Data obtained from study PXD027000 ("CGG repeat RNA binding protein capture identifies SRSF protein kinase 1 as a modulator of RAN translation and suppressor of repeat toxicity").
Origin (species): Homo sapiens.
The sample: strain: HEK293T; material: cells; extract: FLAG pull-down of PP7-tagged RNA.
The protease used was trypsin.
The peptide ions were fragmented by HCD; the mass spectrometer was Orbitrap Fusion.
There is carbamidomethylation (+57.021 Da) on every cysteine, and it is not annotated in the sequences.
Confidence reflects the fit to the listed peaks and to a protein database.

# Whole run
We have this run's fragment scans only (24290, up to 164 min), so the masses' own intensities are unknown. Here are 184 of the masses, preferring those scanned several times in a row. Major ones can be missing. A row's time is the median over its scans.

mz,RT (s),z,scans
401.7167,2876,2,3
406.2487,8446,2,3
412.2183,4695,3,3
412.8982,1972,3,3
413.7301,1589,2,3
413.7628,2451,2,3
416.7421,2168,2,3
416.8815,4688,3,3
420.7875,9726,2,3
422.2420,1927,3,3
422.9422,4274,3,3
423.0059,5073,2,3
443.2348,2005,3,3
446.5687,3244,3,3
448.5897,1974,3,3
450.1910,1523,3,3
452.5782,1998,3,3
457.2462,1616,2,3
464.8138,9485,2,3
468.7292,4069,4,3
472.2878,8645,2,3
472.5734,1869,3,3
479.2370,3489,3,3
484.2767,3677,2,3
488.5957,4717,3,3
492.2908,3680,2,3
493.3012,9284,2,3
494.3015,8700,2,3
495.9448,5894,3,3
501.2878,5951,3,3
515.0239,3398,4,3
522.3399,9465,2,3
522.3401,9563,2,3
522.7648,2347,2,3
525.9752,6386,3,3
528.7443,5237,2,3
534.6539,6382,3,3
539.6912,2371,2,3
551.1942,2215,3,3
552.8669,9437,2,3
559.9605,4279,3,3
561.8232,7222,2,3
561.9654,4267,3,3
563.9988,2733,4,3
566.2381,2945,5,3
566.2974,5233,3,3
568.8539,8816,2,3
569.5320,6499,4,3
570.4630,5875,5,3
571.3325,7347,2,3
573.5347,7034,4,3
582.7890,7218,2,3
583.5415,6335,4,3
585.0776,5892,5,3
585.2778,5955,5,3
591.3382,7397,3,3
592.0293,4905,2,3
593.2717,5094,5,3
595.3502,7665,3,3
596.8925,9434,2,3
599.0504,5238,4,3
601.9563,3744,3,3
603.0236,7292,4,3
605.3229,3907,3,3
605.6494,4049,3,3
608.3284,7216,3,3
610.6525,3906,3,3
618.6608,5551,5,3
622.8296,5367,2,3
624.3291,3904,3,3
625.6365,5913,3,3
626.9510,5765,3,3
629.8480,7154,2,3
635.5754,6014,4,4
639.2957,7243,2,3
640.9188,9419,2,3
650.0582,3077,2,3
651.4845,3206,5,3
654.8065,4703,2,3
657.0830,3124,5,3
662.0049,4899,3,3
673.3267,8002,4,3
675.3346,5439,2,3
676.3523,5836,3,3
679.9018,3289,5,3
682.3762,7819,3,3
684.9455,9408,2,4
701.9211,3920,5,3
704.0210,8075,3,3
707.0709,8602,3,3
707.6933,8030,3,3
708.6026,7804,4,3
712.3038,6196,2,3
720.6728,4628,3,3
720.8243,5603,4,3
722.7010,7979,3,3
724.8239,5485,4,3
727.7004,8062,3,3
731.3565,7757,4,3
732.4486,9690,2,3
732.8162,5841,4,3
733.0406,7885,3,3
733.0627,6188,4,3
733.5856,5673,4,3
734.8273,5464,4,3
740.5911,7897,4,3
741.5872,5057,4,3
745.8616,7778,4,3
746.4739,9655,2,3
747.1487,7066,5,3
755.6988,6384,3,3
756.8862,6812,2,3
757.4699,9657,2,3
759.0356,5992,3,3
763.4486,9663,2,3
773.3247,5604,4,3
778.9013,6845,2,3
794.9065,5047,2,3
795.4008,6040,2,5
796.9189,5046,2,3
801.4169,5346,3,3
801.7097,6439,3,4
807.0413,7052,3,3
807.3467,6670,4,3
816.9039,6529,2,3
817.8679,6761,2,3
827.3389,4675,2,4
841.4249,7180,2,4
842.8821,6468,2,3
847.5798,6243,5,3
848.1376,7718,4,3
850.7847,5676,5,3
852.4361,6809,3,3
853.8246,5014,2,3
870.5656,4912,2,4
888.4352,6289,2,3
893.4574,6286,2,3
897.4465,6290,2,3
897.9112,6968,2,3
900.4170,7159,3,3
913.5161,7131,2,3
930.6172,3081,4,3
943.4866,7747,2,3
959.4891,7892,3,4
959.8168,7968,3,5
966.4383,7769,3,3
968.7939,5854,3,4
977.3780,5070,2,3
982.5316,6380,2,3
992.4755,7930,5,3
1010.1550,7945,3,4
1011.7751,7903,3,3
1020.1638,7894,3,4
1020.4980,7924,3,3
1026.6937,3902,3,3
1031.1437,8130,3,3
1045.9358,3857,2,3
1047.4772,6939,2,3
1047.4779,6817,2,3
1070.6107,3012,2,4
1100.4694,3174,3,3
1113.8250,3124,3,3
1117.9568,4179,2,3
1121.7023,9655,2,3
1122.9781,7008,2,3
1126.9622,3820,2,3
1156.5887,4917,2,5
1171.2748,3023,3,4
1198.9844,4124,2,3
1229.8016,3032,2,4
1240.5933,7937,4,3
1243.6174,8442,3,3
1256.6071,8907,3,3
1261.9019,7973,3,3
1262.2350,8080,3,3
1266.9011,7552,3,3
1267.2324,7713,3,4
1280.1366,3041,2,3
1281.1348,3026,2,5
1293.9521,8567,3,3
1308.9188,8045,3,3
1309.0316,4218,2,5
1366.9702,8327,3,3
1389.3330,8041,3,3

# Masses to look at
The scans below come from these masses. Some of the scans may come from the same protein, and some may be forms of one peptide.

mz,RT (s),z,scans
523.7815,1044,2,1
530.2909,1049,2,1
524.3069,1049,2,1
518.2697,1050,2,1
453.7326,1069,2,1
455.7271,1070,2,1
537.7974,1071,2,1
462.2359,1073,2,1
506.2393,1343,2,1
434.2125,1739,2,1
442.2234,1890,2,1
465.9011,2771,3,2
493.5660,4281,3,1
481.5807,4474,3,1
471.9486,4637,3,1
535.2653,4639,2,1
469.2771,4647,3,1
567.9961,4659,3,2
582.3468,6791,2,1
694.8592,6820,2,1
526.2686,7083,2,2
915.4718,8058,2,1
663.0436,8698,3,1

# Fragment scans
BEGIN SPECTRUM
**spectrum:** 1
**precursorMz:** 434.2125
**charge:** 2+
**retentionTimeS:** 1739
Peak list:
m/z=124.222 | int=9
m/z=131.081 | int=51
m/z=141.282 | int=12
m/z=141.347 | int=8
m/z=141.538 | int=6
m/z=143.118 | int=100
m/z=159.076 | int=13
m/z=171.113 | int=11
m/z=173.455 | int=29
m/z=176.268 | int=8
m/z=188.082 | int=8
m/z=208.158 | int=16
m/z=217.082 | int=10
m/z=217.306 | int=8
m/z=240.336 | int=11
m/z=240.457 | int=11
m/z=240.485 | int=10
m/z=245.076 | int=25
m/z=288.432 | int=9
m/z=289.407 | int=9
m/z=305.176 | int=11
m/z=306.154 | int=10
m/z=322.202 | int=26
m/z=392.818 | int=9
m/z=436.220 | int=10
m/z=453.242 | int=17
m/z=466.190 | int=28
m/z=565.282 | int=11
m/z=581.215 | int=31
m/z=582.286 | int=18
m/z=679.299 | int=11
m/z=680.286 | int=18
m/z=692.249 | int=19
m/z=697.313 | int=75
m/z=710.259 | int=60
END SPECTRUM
Interpreted peaks: {"y2 +GK[+4.0251]": 208.158, "y3 +N": 322.202, "y4 +M": 453.242, "y5 +E": 582.286, "y6 +D": 697.313, "b2 +AV": 171.113, "y3-NH3": 305.176, "y4-NH3": 436.220, "y6-H2O": 679.299, "y6-NH3": 680.286, "a2": 143.118, "int DE-CO": 217.082, "int DE": 245.076}
Top hit: AVDEMNGK[+4.0251] (prob. 99%)
Source protein: Polyadenylate-binding protein 1 (PABPC1, P11940) (or a close relative)

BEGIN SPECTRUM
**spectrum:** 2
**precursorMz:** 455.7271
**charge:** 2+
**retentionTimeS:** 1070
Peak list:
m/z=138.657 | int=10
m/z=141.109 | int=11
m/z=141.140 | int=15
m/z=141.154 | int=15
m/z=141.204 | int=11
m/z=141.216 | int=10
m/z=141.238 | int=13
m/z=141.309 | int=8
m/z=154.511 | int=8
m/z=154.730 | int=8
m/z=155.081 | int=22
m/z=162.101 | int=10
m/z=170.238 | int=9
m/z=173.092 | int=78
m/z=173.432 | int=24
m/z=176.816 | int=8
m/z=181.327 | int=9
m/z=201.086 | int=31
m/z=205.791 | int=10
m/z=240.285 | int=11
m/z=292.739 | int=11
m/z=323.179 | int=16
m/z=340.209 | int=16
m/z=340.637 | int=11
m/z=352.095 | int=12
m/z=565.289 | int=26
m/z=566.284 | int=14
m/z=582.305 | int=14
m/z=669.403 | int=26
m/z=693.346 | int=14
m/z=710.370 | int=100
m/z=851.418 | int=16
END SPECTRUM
Interpreted peaks: {"y3 +QGK[+8.0142]": 340.209, "y5 +QN": 582.305, "y7 +GA": 710.370, "b2 +AE": 201.086, "y3-NH3": 323.179, "y5-NH3": 565.289, "y7-NH3": 693.346, "a2": 173.092}
Top hit: AEGAQNQGK[+8.0142] (prob. 45%); or another sequence or form (prob. 55%)
Source protein: Ribosome-binding protein 1 (RRBP1, Q9P2E9), if the peptide is right

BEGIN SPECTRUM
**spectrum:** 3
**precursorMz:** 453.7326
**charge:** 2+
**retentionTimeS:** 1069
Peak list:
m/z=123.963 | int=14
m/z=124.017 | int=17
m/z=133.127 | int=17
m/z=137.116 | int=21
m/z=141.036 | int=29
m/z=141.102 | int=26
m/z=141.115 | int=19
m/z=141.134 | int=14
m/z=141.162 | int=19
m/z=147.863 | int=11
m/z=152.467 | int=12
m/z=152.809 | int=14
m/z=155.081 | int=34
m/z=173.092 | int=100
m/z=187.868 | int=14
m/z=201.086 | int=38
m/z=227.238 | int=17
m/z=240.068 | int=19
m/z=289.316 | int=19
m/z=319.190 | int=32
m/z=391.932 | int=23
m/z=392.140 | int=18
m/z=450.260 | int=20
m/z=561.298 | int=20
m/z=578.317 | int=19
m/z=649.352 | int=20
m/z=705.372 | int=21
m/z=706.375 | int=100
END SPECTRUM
Interpreted peaks: {"y4": 450.260, "y5 +Q": 578.317, "y6 +A": 649.352, "y7 +G": 706.375, "b2 +AE": 201.086, "y1-H2O": 133.127, "y3-NH3": 319.190, "a2": 173.092}
Top hit: AEGAQNQGK[+4.0251] (prob. 99%)
Source protein: Ribosome-binding protein 1 (RRBP1, Q9P2E9)

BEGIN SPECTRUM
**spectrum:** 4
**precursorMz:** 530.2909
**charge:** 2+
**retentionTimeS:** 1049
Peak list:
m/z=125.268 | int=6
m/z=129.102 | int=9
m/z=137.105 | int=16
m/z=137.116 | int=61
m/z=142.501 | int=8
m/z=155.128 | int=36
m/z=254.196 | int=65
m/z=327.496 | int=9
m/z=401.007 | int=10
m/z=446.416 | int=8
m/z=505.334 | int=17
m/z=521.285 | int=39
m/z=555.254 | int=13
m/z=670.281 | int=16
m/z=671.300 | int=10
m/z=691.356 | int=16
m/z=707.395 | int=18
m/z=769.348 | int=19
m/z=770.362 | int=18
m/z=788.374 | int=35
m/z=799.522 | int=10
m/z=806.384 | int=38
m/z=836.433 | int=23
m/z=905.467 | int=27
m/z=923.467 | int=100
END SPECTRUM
Interpreted peaks: {"y1 +K[+8.0142]": 155.128, "y2 +V": 254.196, "y4 +K[+8.0142]D": 505.334, "y6 +SD": 707.395, "y7 +E": 836.433, "y8 +S": 923.467, "b5": 555.254, "b6 +K[+8.0142]": 691.356, "b7 +D": 806.384, "b8 +V": 905.467, "y1-H2O": 137.116, "b7-H2O": 788.374, "p-H2O^2": 521.285}
Top hit: K[+8.0142]SESDK[+8.0142]DVK[+8.0142] (prob. 99%)
Source protein: Serine/arginine-rich splicing factor 11 (SRSF11, Q05519)

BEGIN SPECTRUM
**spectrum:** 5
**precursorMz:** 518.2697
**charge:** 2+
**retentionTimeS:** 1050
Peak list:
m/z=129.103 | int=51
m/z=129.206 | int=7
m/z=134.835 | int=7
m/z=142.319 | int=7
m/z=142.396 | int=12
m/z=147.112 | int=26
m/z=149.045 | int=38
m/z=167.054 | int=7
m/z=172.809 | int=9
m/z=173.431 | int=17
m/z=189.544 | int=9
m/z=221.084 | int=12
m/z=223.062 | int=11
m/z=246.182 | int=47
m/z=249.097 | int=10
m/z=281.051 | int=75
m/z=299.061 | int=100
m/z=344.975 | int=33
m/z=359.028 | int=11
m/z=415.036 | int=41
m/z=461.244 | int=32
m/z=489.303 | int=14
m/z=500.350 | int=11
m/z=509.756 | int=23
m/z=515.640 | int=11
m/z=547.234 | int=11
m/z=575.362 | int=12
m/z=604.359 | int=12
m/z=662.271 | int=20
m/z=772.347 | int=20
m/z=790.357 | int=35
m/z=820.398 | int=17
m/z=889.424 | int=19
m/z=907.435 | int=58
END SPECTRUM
Interpreted peaks: {"y1 +K": 147.112, "y2 +V": 246.182, "y4 +KD": 489.303, "y7 +ESD": 820.398, "y8 +S": 907.435, "b5": 547.234, "b7 +KD": 790.357, "b8 +V": 889.424, "y1-H2O": 129.103, "b7-H2O": 772.347, "p-NH3^2": 509.756}
Top hit: KSESDKDVK (prob. 98%)
Source protein: Serine/arginine-rich splicing factor 11 (SRSF11, Q05519)

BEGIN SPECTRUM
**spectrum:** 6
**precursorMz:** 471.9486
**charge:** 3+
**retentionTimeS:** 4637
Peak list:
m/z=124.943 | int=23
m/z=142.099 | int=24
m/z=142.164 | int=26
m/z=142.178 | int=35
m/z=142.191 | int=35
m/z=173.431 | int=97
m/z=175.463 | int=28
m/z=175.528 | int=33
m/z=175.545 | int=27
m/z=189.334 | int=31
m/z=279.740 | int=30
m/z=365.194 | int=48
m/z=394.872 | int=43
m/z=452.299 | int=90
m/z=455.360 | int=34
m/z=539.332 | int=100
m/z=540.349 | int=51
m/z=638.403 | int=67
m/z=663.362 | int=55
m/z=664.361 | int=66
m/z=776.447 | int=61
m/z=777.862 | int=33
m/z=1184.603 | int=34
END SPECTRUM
Interpreted peaks: {"y4": 452.299, "y5 +S": 539.332, "y6 +V": 638.403, "b3 +LNH": 365.194, "b7": 663.362, "b8 +L": 776.447}
Top hit: LNHVAAGLVSPSLK[+8.0142] (prob. 90%)
Source protein: Serine/arginine-rich splicing factor 11 (SRSF11, Q05519)

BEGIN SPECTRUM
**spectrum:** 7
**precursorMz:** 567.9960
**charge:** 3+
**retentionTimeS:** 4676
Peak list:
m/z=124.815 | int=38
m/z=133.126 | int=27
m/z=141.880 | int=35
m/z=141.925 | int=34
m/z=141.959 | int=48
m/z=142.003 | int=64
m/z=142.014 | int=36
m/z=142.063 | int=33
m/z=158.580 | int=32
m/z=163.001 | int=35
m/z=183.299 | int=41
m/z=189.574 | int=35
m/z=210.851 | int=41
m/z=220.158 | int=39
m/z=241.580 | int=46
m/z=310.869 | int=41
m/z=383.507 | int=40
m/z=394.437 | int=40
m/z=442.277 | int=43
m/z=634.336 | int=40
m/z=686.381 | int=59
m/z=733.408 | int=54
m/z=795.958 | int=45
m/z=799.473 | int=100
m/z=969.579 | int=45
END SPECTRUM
Interpreted peaks: {"y6": 686.381, "y7 +L": 799.473, "y9 +AV": 969.579, "b2 +SK[+4.0251]": 220.158, "b6": 634.336, "b7 +V": 733.408, "y1-H2O": 133.126}
Top hit: SK[+4.0251]VDEAVAVLQAHQAK[+4.0251] (prob. 90%)
Source protein: Polyadenylate-binding protein 1 (PABPC1, P11940) (or a close relative)

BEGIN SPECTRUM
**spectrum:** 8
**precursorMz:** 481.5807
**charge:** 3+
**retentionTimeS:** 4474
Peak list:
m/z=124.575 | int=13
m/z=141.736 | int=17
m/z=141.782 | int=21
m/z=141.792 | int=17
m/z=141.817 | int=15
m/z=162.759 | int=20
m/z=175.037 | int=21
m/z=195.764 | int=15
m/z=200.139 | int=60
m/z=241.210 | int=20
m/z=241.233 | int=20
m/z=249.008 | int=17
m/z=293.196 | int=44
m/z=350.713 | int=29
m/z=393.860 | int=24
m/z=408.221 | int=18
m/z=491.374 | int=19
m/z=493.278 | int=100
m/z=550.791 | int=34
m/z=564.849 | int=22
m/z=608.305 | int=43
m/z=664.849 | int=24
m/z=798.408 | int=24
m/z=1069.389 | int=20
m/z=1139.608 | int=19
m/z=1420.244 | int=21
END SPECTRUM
Interpreted peaks: {"y4^2": 293.196, "y5^2 +D": 350.713, "y6^2 +D": 408.221, "y8^2 +GI": 493.278, "y9^2 +D": 550.791, "y10^2 +D": 608.305, "y11^2 +L": 664.849, "y6-NH3": 798.408, "a2": 200.139}
Top hit: NLDDGIDDER[+6.0201]LR[+6.0201] (prob. 99%)
Source protein: Polyadenylate-binding protein 1 (PABPC1, P11940) (or a close relative)

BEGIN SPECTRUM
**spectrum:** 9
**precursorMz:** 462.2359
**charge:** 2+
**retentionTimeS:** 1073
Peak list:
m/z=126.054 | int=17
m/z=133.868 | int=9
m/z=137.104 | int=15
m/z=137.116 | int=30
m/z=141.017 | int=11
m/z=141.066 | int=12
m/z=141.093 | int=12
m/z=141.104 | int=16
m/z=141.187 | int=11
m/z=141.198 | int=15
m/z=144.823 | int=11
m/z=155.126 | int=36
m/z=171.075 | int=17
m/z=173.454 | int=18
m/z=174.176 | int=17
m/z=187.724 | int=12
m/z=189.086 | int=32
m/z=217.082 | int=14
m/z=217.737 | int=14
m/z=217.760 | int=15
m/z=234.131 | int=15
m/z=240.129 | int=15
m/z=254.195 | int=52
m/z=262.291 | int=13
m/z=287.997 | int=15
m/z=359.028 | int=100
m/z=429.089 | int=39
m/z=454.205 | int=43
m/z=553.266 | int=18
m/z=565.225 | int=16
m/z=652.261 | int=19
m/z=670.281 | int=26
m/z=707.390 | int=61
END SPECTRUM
Interpreted peaks: {"y1 +K[+8.0142]": 155.126, "y2 +V": 254.195, "y6": 707.390, "b2 +SE": 217.082, "b6": 670.281, "y1-H2O": 137.116, "b6-H2O": 652.261, "a2": 189.086, "int SDK[+8.0142]D": 454.205}
Top hit: SESDK[+8.0142]DVK[+8.0142] (prob. 35%); or another sequence or form (prob. 65%)
Source protein: Serine/arginine-rich splicing factor 11 (SRSF11, Q05519), if the peptide is right

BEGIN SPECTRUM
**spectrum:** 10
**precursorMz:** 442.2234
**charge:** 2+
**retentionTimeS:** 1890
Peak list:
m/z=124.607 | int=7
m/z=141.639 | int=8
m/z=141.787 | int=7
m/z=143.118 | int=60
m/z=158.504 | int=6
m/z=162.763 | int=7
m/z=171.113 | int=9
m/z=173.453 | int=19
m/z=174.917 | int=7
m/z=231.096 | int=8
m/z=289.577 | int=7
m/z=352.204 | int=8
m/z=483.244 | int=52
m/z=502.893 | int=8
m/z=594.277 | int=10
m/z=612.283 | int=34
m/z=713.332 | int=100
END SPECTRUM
Interpreted peaks: {"y3 +NGR[+6.0201]": 352.204, "y4 +M": 483.244, "y5 +E": 612.283, "y6 +T": 713.332, "b2 +AV": 171.113, "y5-H2O": 594.277, "a2": 143.118, "int TE": 231.096}
Top hit: AVTEMNGR[+6.0201] (prob. 99%)
Source protein: Polyadenylate-binding protein 1 (PABPC1, P11940) (or a close relative)

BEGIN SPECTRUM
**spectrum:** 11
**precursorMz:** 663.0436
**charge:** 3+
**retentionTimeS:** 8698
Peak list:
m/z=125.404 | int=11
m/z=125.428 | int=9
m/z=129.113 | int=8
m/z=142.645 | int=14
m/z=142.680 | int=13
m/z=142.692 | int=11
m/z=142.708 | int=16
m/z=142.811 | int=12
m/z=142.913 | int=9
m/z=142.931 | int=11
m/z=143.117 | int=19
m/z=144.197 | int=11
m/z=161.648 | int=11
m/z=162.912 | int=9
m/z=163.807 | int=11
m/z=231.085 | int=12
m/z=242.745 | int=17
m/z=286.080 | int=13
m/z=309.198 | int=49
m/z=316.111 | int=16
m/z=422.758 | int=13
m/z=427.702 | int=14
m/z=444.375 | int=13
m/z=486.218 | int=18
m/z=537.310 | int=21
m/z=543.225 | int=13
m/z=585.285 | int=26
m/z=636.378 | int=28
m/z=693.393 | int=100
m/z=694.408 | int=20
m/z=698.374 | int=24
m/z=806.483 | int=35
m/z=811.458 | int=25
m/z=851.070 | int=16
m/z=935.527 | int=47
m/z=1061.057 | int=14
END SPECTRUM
Interpreted peaks: {"y2 +QR[+6.0201]": 309.198, "y4 +LD": 537.310, "y5 +V": 636.378, "y6 +G": 693.393, "y7 +I": 806.483, "y8 +E": 935.527, "b5": 486.218, "b6 +V": 585.285, "b7 +I": 698.374, "b8 +L": 811.458, "a2": 143.117, "int DEA": 316.111}
Top hit: AVDEAVILLQEIGVLDQR[+6.0201] (prob. 99%)
Source protein: ATP-dependent RNA helicase DHX30 (DHX30, Q7L2E3)

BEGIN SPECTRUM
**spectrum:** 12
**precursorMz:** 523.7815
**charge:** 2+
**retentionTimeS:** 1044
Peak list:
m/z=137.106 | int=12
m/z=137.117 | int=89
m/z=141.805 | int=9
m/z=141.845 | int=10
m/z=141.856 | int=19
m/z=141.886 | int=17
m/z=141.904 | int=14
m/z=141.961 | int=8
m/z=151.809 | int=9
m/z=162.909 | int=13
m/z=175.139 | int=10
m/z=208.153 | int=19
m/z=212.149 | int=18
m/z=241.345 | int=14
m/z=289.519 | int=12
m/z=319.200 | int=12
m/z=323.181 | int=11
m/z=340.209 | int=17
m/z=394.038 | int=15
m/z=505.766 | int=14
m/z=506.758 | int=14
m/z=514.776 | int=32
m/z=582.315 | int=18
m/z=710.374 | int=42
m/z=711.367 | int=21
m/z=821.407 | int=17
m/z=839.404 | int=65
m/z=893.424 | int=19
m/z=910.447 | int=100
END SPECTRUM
Interpreted peaks: {"y2 +GK[+8.0142]": 212.149, "y3 +Q": 340.209, "y5 +QN": 582.315, "y7 +GA": 710.374, "y8 +E": 839.404, "y9 +A": 910.447, "b2 +K[+8.0142]A": 208.153, "y1-H2O": 137.117, "y3-NH3": 323.181, "y8-H2O": 821.407, "y9-NH3": 893.424, "p-H2O^2": 514.776}
Top hit: K[+8.0142]AEGAQNQGK[+8.0142] (prob. 99%)
Source protein: Ribosome-binding protein 1 (RRBP1, Q9P2E9)

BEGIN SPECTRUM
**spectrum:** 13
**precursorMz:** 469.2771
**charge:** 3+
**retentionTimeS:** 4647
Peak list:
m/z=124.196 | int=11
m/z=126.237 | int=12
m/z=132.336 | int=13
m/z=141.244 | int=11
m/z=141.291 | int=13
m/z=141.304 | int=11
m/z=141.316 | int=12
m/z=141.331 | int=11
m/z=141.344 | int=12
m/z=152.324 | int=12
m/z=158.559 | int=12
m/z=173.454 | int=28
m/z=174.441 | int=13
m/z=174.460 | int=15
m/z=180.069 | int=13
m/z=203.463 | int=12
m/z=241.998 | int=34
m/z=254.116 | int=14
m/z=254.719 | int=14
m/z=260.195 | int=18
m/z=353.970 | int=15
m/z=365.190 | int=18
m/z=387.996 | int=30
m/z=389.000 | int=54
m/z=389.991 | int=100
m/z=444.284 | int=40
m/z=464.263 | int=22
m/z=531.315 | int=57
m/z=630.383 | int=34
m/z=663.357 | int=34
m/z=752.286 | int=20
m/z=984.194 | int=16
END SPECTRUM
Compared with scan 6, this peptide measures about 8.01 Da lighter. Recurring here: scan 6's b3 and b7. Moved by the same mass: scan 6's y4 to 444.284, y5 to 531.315, y6 to 630.383.
Interpreted peaks: {"y2 +LK": 260.195, "y4 +PS": 444.284, "y5 +S": 531.315, "y6 +V": 630.383, "b3 +LNH": 365.190, "b4 +V": 464.263, "b7 +AAG": 663.357}
Top hit: LNHVAAGLVSPSLK (prob. 99%)
Source protein: Serine/arginine-rich splicing factor 11 (SRSF11, Q05519)

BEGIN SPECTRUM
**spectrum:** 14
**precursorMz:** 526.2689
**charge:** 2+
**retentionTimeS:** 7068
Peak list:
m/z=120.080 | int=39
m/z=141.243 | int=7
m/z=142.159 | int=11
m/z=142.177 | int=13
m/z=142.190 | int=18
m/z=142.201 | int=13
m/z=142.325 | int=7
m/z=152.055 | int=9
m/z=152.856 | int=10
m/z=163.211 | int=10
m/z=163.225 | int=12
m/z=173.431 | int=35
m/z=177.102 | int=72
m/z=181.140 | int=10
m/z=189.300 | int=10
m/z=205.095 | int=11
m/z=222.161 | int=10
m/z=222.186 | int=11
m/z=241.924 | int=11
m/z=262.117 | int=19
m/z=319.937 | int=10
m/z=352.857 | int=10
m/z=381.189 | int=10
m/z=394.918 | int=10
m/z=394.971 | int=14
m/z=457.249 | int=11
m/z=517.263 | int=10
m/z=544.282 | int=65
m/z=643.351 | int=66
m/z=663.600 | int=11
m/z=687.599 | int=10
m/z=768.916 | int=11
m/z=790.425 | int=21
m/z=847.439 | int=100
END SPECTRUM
Interpreted peaks: {"y1 +R[+6.0201]": 181.140, "y3 +FE": 457.249, "y4 +S": 544.282, "y5 +V": 643.351, "y6 +F": 790.425, "y7 +G": 847.439, "b2 +GF": 205.095, "b3 +G": 262.117, "a2": 177.102, "p-H2O^2": 517.263, "F immonium": 120.080}
Top hit: GFGFVSFER[+6.0201] (prob. 99%)
Source protein: Polyadenylate-binding protein 1 (PABPC1, P11940) (or a close relative)

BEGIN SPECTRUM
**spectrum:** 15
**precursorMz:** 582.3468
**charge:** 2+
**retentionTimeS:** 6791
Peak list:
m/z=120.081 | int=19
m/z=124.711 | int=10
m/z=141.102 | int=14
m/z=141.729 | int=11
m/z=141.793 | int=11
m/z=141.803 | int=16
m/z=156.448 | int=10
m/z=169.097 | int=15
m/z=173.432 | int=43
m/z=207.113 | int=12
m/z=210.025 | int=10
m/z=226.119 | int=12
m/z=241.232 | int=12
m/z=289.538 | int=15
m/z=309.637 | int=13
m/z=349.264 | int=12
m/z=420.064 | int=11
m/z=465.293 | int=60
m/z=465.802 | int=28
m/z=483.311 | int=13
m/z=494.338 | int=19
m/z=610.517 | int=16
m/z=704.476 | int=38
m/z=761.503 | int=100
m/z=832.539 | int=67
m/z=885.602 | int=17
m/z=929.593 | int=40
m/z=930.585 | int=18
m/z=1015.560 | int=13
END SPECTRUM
Interpreted peaks: {"y4": 494.338, "y6 +PI": 704.476, "y7 +G": 761.503, "y8 +A": 832.539, "y9 +P": 929.593, "y9^2": 465.293, "a2": 207.113, "int PA-CO": 141.102, "int PA": 169.097, "int PAG": 226.119, "F immonium": 120.081}
Top hit: FSPAGPILSIR[+6.0201] (prob. 99%)
Source protein: Polyadenylate-binding protein 1 (PABPC1, P11940) (or a close relative)

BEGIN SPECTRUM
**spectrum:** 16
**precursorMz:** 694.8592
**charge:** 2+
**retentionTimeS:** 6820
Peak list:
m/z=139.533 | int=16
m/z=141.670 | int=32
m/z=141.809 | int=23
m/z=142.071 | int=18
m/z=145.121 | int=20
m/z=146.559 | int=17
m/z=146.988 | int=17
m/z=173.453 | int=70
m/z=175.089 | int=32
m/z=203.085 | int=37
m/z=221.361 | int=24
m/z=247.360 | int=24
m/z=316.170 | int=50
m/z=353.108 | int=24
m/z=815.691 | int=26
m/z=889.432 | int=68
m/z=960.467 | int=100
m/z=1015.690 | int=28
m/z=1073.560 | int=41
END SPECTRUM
Interpreted peaks: {"y7": 889.432, "y8 +A": 960.467, "y9 +L": 1073.560, "b2 +MA": 203.085, "b3 +L": 316.170, "a2": 175.089}
Top hit: MALLASNSCFIR[+6.0201] (prob. 90%)
Source protein: Protein FRG1 (FRG1, Q14331)

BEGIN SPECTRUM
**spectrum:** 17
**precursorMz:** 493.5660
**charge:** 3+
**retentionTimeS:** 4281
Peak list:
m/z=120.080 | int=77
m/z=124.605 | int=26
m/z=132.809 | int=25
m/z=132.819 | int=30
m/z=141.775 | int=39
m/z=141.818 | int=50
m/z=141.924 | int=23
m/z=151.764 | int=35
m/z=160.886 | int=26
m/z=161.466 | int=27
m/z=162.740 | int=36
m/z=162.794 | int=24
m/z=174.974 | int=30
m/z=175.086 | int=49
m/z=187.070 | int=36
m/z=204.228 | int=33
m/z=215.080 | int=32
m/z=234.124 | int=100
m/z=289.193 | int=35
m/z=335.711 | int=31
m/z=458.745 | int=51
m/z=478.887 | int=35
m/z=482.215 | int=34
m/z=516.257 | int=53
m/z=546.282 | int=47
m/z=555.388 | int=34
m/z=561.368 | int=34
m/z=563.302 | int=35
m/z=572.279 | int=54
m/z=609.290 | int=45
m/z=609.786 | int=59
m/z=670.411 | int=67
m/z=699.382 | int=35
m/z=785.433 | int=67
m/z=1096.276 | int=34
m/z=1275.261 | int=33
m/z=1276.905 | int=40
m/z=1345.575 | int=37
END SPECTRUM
Interpreted peaks: {"y4": 555.388, "y5 +D": 670.411, "y5^2": 335.711, "y6 +D": 785.433, "y7^2 +M": 458.745, "y8^2 +D": 516.257, "y10^2 +GE": 609.290, "a2": 234.124, "F immonium": 120.080}
Top hit: NFGEDMDDER[+6.0201]LK[+4.0251] (prob. 99%)
Source protein: Polyadenylate-binding protein 1 (PABPC1, P11940) (or a close relative)

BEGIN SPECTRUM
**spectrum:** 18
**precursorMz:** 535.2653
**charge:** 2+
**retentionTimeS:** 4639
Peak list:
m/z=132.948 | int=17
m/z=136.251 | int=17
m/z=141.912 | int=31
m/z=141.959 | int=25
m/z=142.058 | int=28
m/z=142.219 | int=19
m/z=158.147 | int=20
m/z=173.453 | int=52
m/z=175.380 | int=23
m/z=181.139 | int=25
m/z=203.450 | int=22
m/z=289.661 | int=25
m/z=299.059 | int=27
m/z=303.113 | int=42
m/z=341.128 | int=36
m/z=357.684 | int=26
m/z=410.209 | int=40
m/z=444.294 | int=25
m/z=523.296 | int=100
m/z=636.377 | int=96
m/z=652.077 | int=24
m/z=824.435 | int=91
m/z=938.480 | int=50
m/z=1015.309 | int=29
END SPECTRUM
Interpreted peaks: {"y1 +R[+6.0201]": 181.139, "y3 +ND": 410.209, "y4 +L": 523.296, "y5 +L": 636.377, "y7 +GM": 824.435, "y8 +N": 938.480, "b3 +MNG": 303.113}
Top hit: MNGMLLNDR[+6.0201] (prob. 99%)
Source protein: Polyadenylate-binding protein 1 (PABPC1, P11940) (or a close relative)

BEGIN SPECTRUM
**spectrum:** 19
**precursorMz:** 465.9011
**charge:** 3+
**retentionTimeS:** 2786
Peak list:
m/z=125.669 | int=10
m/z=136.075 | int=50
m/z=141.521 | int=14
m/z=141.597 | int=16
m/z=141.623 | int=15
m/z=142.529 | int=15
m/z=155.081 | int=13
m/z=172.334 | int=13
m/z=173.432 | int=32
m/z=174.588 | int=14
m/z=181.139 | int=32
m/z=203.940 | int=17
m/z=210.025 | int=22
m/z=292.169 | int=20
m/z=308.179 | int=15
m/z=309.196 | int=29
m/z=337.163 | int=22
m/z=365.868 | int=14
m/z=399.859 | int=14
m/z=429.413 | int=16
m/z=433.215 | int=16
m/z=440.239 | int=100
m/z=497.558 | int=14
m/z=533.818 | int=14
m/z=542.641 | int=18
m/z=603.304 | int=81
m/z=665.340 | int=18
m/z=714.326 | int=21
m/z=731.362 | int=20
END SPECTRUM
Interpreted peaks: {"y1 +R[+6.0201]": 181.139, "y2 +Q": 309.196, "y3 +M": 440.239, "y4 +Y": 603.304, "y5 +Q": 731.362, "b3 +QAH": 337.163, "b6 +LTN": 665.340, "y2-NH3": 292.169, "Y immonium": 136.075}
Top hit: QAHLTNQYMQR[+6.0201] (prob. 99%)
Source protein: Polyadenylate-binding protein 1 (PABPC1, P11940)

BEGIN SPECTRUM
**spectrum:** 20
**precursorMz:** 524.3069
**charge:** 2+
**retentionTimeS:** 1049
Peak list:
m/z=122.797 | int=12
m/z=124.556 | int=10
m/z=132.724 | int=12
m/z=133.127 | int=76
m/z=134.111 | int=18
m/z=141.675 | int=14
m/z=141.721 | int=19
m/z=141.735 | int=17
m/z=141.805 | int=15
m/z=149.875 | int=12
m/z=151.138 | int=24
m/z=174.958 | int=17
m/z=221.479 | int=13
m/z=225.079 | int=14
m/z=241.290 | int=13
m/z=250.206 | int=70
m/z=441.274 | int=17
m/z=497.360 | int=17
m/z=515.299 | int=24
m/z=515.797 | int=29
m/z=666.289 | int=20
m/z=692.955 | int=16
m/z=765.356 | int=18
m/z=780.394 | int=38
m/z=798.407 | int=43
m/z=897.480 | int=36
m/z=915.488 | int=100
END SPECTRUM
Interpreted peaks: {"y1 +K[+4.0251]": 151.138, "y2 +V": 250.206, "y8": 915.488, "b7": 798.407, "b8 +V": 897.480, "y1-H2O": 133.127, "y1-NH3": 134.111, "b7-H2O": 780.394, "p-H2O^2": 515.299, "p-NH3^2": 515.797}
Top hit: K[+4.0251]SESDK[+4.0251]DVK[+4.0251] (prob. 99%)
Source protein: Serine/arginine-rich splicing factor 11 (SRSF11, Q05519)

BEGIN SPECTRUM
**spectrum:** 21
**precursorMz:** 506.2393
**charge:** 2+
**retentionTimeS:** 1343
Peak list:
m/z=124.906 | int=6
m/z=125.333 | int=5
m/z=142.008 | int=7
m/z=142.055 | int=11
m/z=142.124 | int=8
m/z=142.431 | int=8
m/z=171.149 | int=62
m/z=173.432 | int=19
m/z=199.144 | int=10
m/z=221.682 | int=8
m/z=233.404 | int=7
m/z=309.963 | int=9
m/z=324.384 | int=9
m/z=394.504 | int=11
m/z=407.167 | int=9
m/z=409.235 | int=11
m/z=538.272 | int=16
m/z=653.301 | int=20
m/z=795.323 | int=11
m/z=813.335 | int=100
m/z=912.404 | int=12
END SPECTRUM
Interpreted peaks: {"y4": 409.235, "y5 +E": 538.272, "y6 +D": 653.301, "y7 +C": 813.335, "y7^2": 407.167, "y8 +V": 912.404, "b2 +VV": 199.144, "y7-H2O": 795.323, "a2": 171.149}
Top hit: VVCDENGSK[+4.0251] (prob. 99%)
Source protein: Polyadenylate-binding protein 1 (PABPC1, P11940) (or a close relative)

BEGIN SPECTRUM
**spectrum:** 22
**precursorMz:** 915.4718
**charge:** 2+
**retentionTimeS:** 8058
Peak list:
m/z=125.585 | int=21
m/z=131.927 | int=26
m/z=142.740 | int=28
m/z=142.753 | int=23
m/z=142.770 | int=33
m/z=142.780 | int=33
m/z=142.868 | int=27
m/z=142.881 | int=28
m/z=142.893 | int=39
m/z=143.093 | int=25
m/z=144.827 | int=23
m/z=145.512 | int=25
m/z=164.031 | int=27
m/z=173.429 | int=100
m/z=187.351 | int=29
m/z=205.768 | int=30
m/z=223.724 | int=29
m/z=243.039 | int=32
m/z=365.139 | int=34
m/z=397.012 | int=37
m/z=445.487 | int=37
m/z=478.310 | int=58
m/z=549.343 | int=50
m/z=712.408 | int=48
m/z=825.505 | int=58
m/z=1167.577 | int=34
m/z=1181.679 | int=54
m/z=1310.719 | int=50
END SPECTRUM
Interpreted peaks: {"y4": 478.310, "y5 +A": 549.343, "y6 +Y": 712.408, "y7 +L": 825.505, "y10 +ENL": 1181.679, "y11 +E": 1310.719}
Top hit: ENYLEENLLYAPSLR[+6.0201] (prob. 90%)
Source protein: ATP-dependent RNA helicase DHX30 (DHX30, Q7L2E3)

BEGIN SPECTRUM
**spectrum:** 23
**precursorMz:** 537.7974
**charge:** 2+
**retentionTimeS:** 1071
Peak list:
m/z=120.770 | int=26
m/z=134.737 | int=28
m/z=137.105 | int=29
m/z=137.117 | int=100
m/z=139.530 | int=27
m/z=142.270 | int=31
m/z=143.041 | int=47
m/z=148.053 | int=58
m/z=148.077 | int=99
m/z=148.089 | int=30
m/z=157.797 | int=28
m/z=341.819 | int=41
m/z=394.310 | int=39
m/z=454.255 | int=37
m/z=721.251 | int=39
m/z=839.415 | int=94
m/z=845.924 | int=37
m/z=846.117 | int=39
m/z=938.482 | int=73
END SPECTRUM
Interpreted peaks: {"y4": 454.255, "y8": 839.415, "y9 +V": 938.482, "y1-H2O": 137.117}
Top hit: K[+8.0142]VEGAQNQGK[+8.0142] (prob. 80%); or another sequence or form (prob. 20%)
Source protein: Ribosome-binding protein 1 (RRBP1, Q9P2E9), if the peptide is right

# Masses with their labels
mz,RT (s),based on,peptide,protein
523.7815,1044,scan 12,K[+8.0142]AEGAQNQGK[+8.0142],RRBP1
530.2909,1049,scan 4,K[+8.0142]SESDK[+8.0142]DVK[+8.0142],SRSF11
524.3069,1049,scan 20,K[+4.0251]SESDK[+4.0251]DVK[+4.0251],SRSF11
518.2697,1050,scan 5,KSESDKDVK,SRSF11
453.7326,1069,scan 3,AEGAQNQGK[+4.0251],RRBP1
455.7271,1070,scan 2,AEGAQNQGK[+8.0142] (only a guess),"RRBP1, if the peptide is right"
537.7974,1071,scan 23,K[+8.0142]VEGAQNQGK[+8.0142] (uncertain),"RRBP1, if the peptide is right"
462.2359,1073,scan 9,SESDK[+8.0142]DVK[+8.0142] (only a guess),"SRSF11, if the peptide is right"
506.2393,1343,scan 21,VVCDENGSK[+4.0251],PABPC1 (or a close relative)
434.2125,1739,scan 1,AVDEMNGK[+4.0251],PABPC1 (or a close relative)
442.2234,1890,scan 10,AVTEMNGR[+6.0201],PABPC1 (or a close relative)
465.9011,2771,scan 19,QAHLTNQYMQR[+6.0201],PABPC1
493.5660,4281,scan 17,NFGEDMDDER[+6.0201]LK[+4.0251],PABPC1 (or a close relative)
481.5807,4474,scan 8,NLDDGIDDER[+6.0201]LR[+6.0201],PABPC1 (or a close relative)
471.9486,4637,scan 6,LNHVAAGLVSPSLK[+8.0142],SRSF11
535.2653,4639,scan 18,MNGMLLNDR[+6.0201],PABPC1 (or a close relative)
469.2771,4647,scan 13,LNHVAAGLVSPSLK,SRSF11
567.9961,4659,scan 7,SK[+4.0251]VDEAVAVLQAHQAK[+4.0251],PABPC1 (or a close relative)
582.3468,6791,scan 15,FSPAGPILSIR[+6.0201],PABPC1 (or a close relative)
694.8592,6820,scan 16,MALLASNSCFIR[+6.0201],FRG1
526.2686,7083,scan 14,GFGFVSFER[+6.0201],PABPC1 (or a close relative)
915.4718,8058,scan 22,ENYLEENLLYAPSLR[+6.0201],DHX30
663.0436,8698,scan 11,AVDEAVILLQEIGVLDQR[+6.0201],DHX30

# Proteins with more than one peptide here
- Scans 1, 7, 8, 10, 14, 15, 17, 18, 19 and 21: 10 peptides of Polyadenylate-binding protein 1 (PABPC1, P11940). These scans cover residues 31-41, 130-138, 158-166, 197-208, 232-240, 247-254, 300-311, 349-356, 375-385 and 605-620 of its 636 residues. 9 of the peptides could also come from a close relative.
- Scans 3 and 12: 2 peptides of Ribosome-binding protein 1 (RRBP1, Q9P2E9). These scans cover residues 261-270 of its 1410 residues. Scans 2 and 23 may belong here too.
- Scans 4, 5, 6, 13 and 20: 2 peptides of Serine/arginine-rich splicing factor 11 (SRSF11, Q05519). These scans cover residues 198-211 and 411-419 of its 484 residues. Scan 9 may belong here too.
- Scans 11 and 22: 2 peptides of ATP-dependent RNA helicase DHX30 (DHX30, Q7L2E3). These scans cover residues 847-864 and 959-973 of its 1194 residues.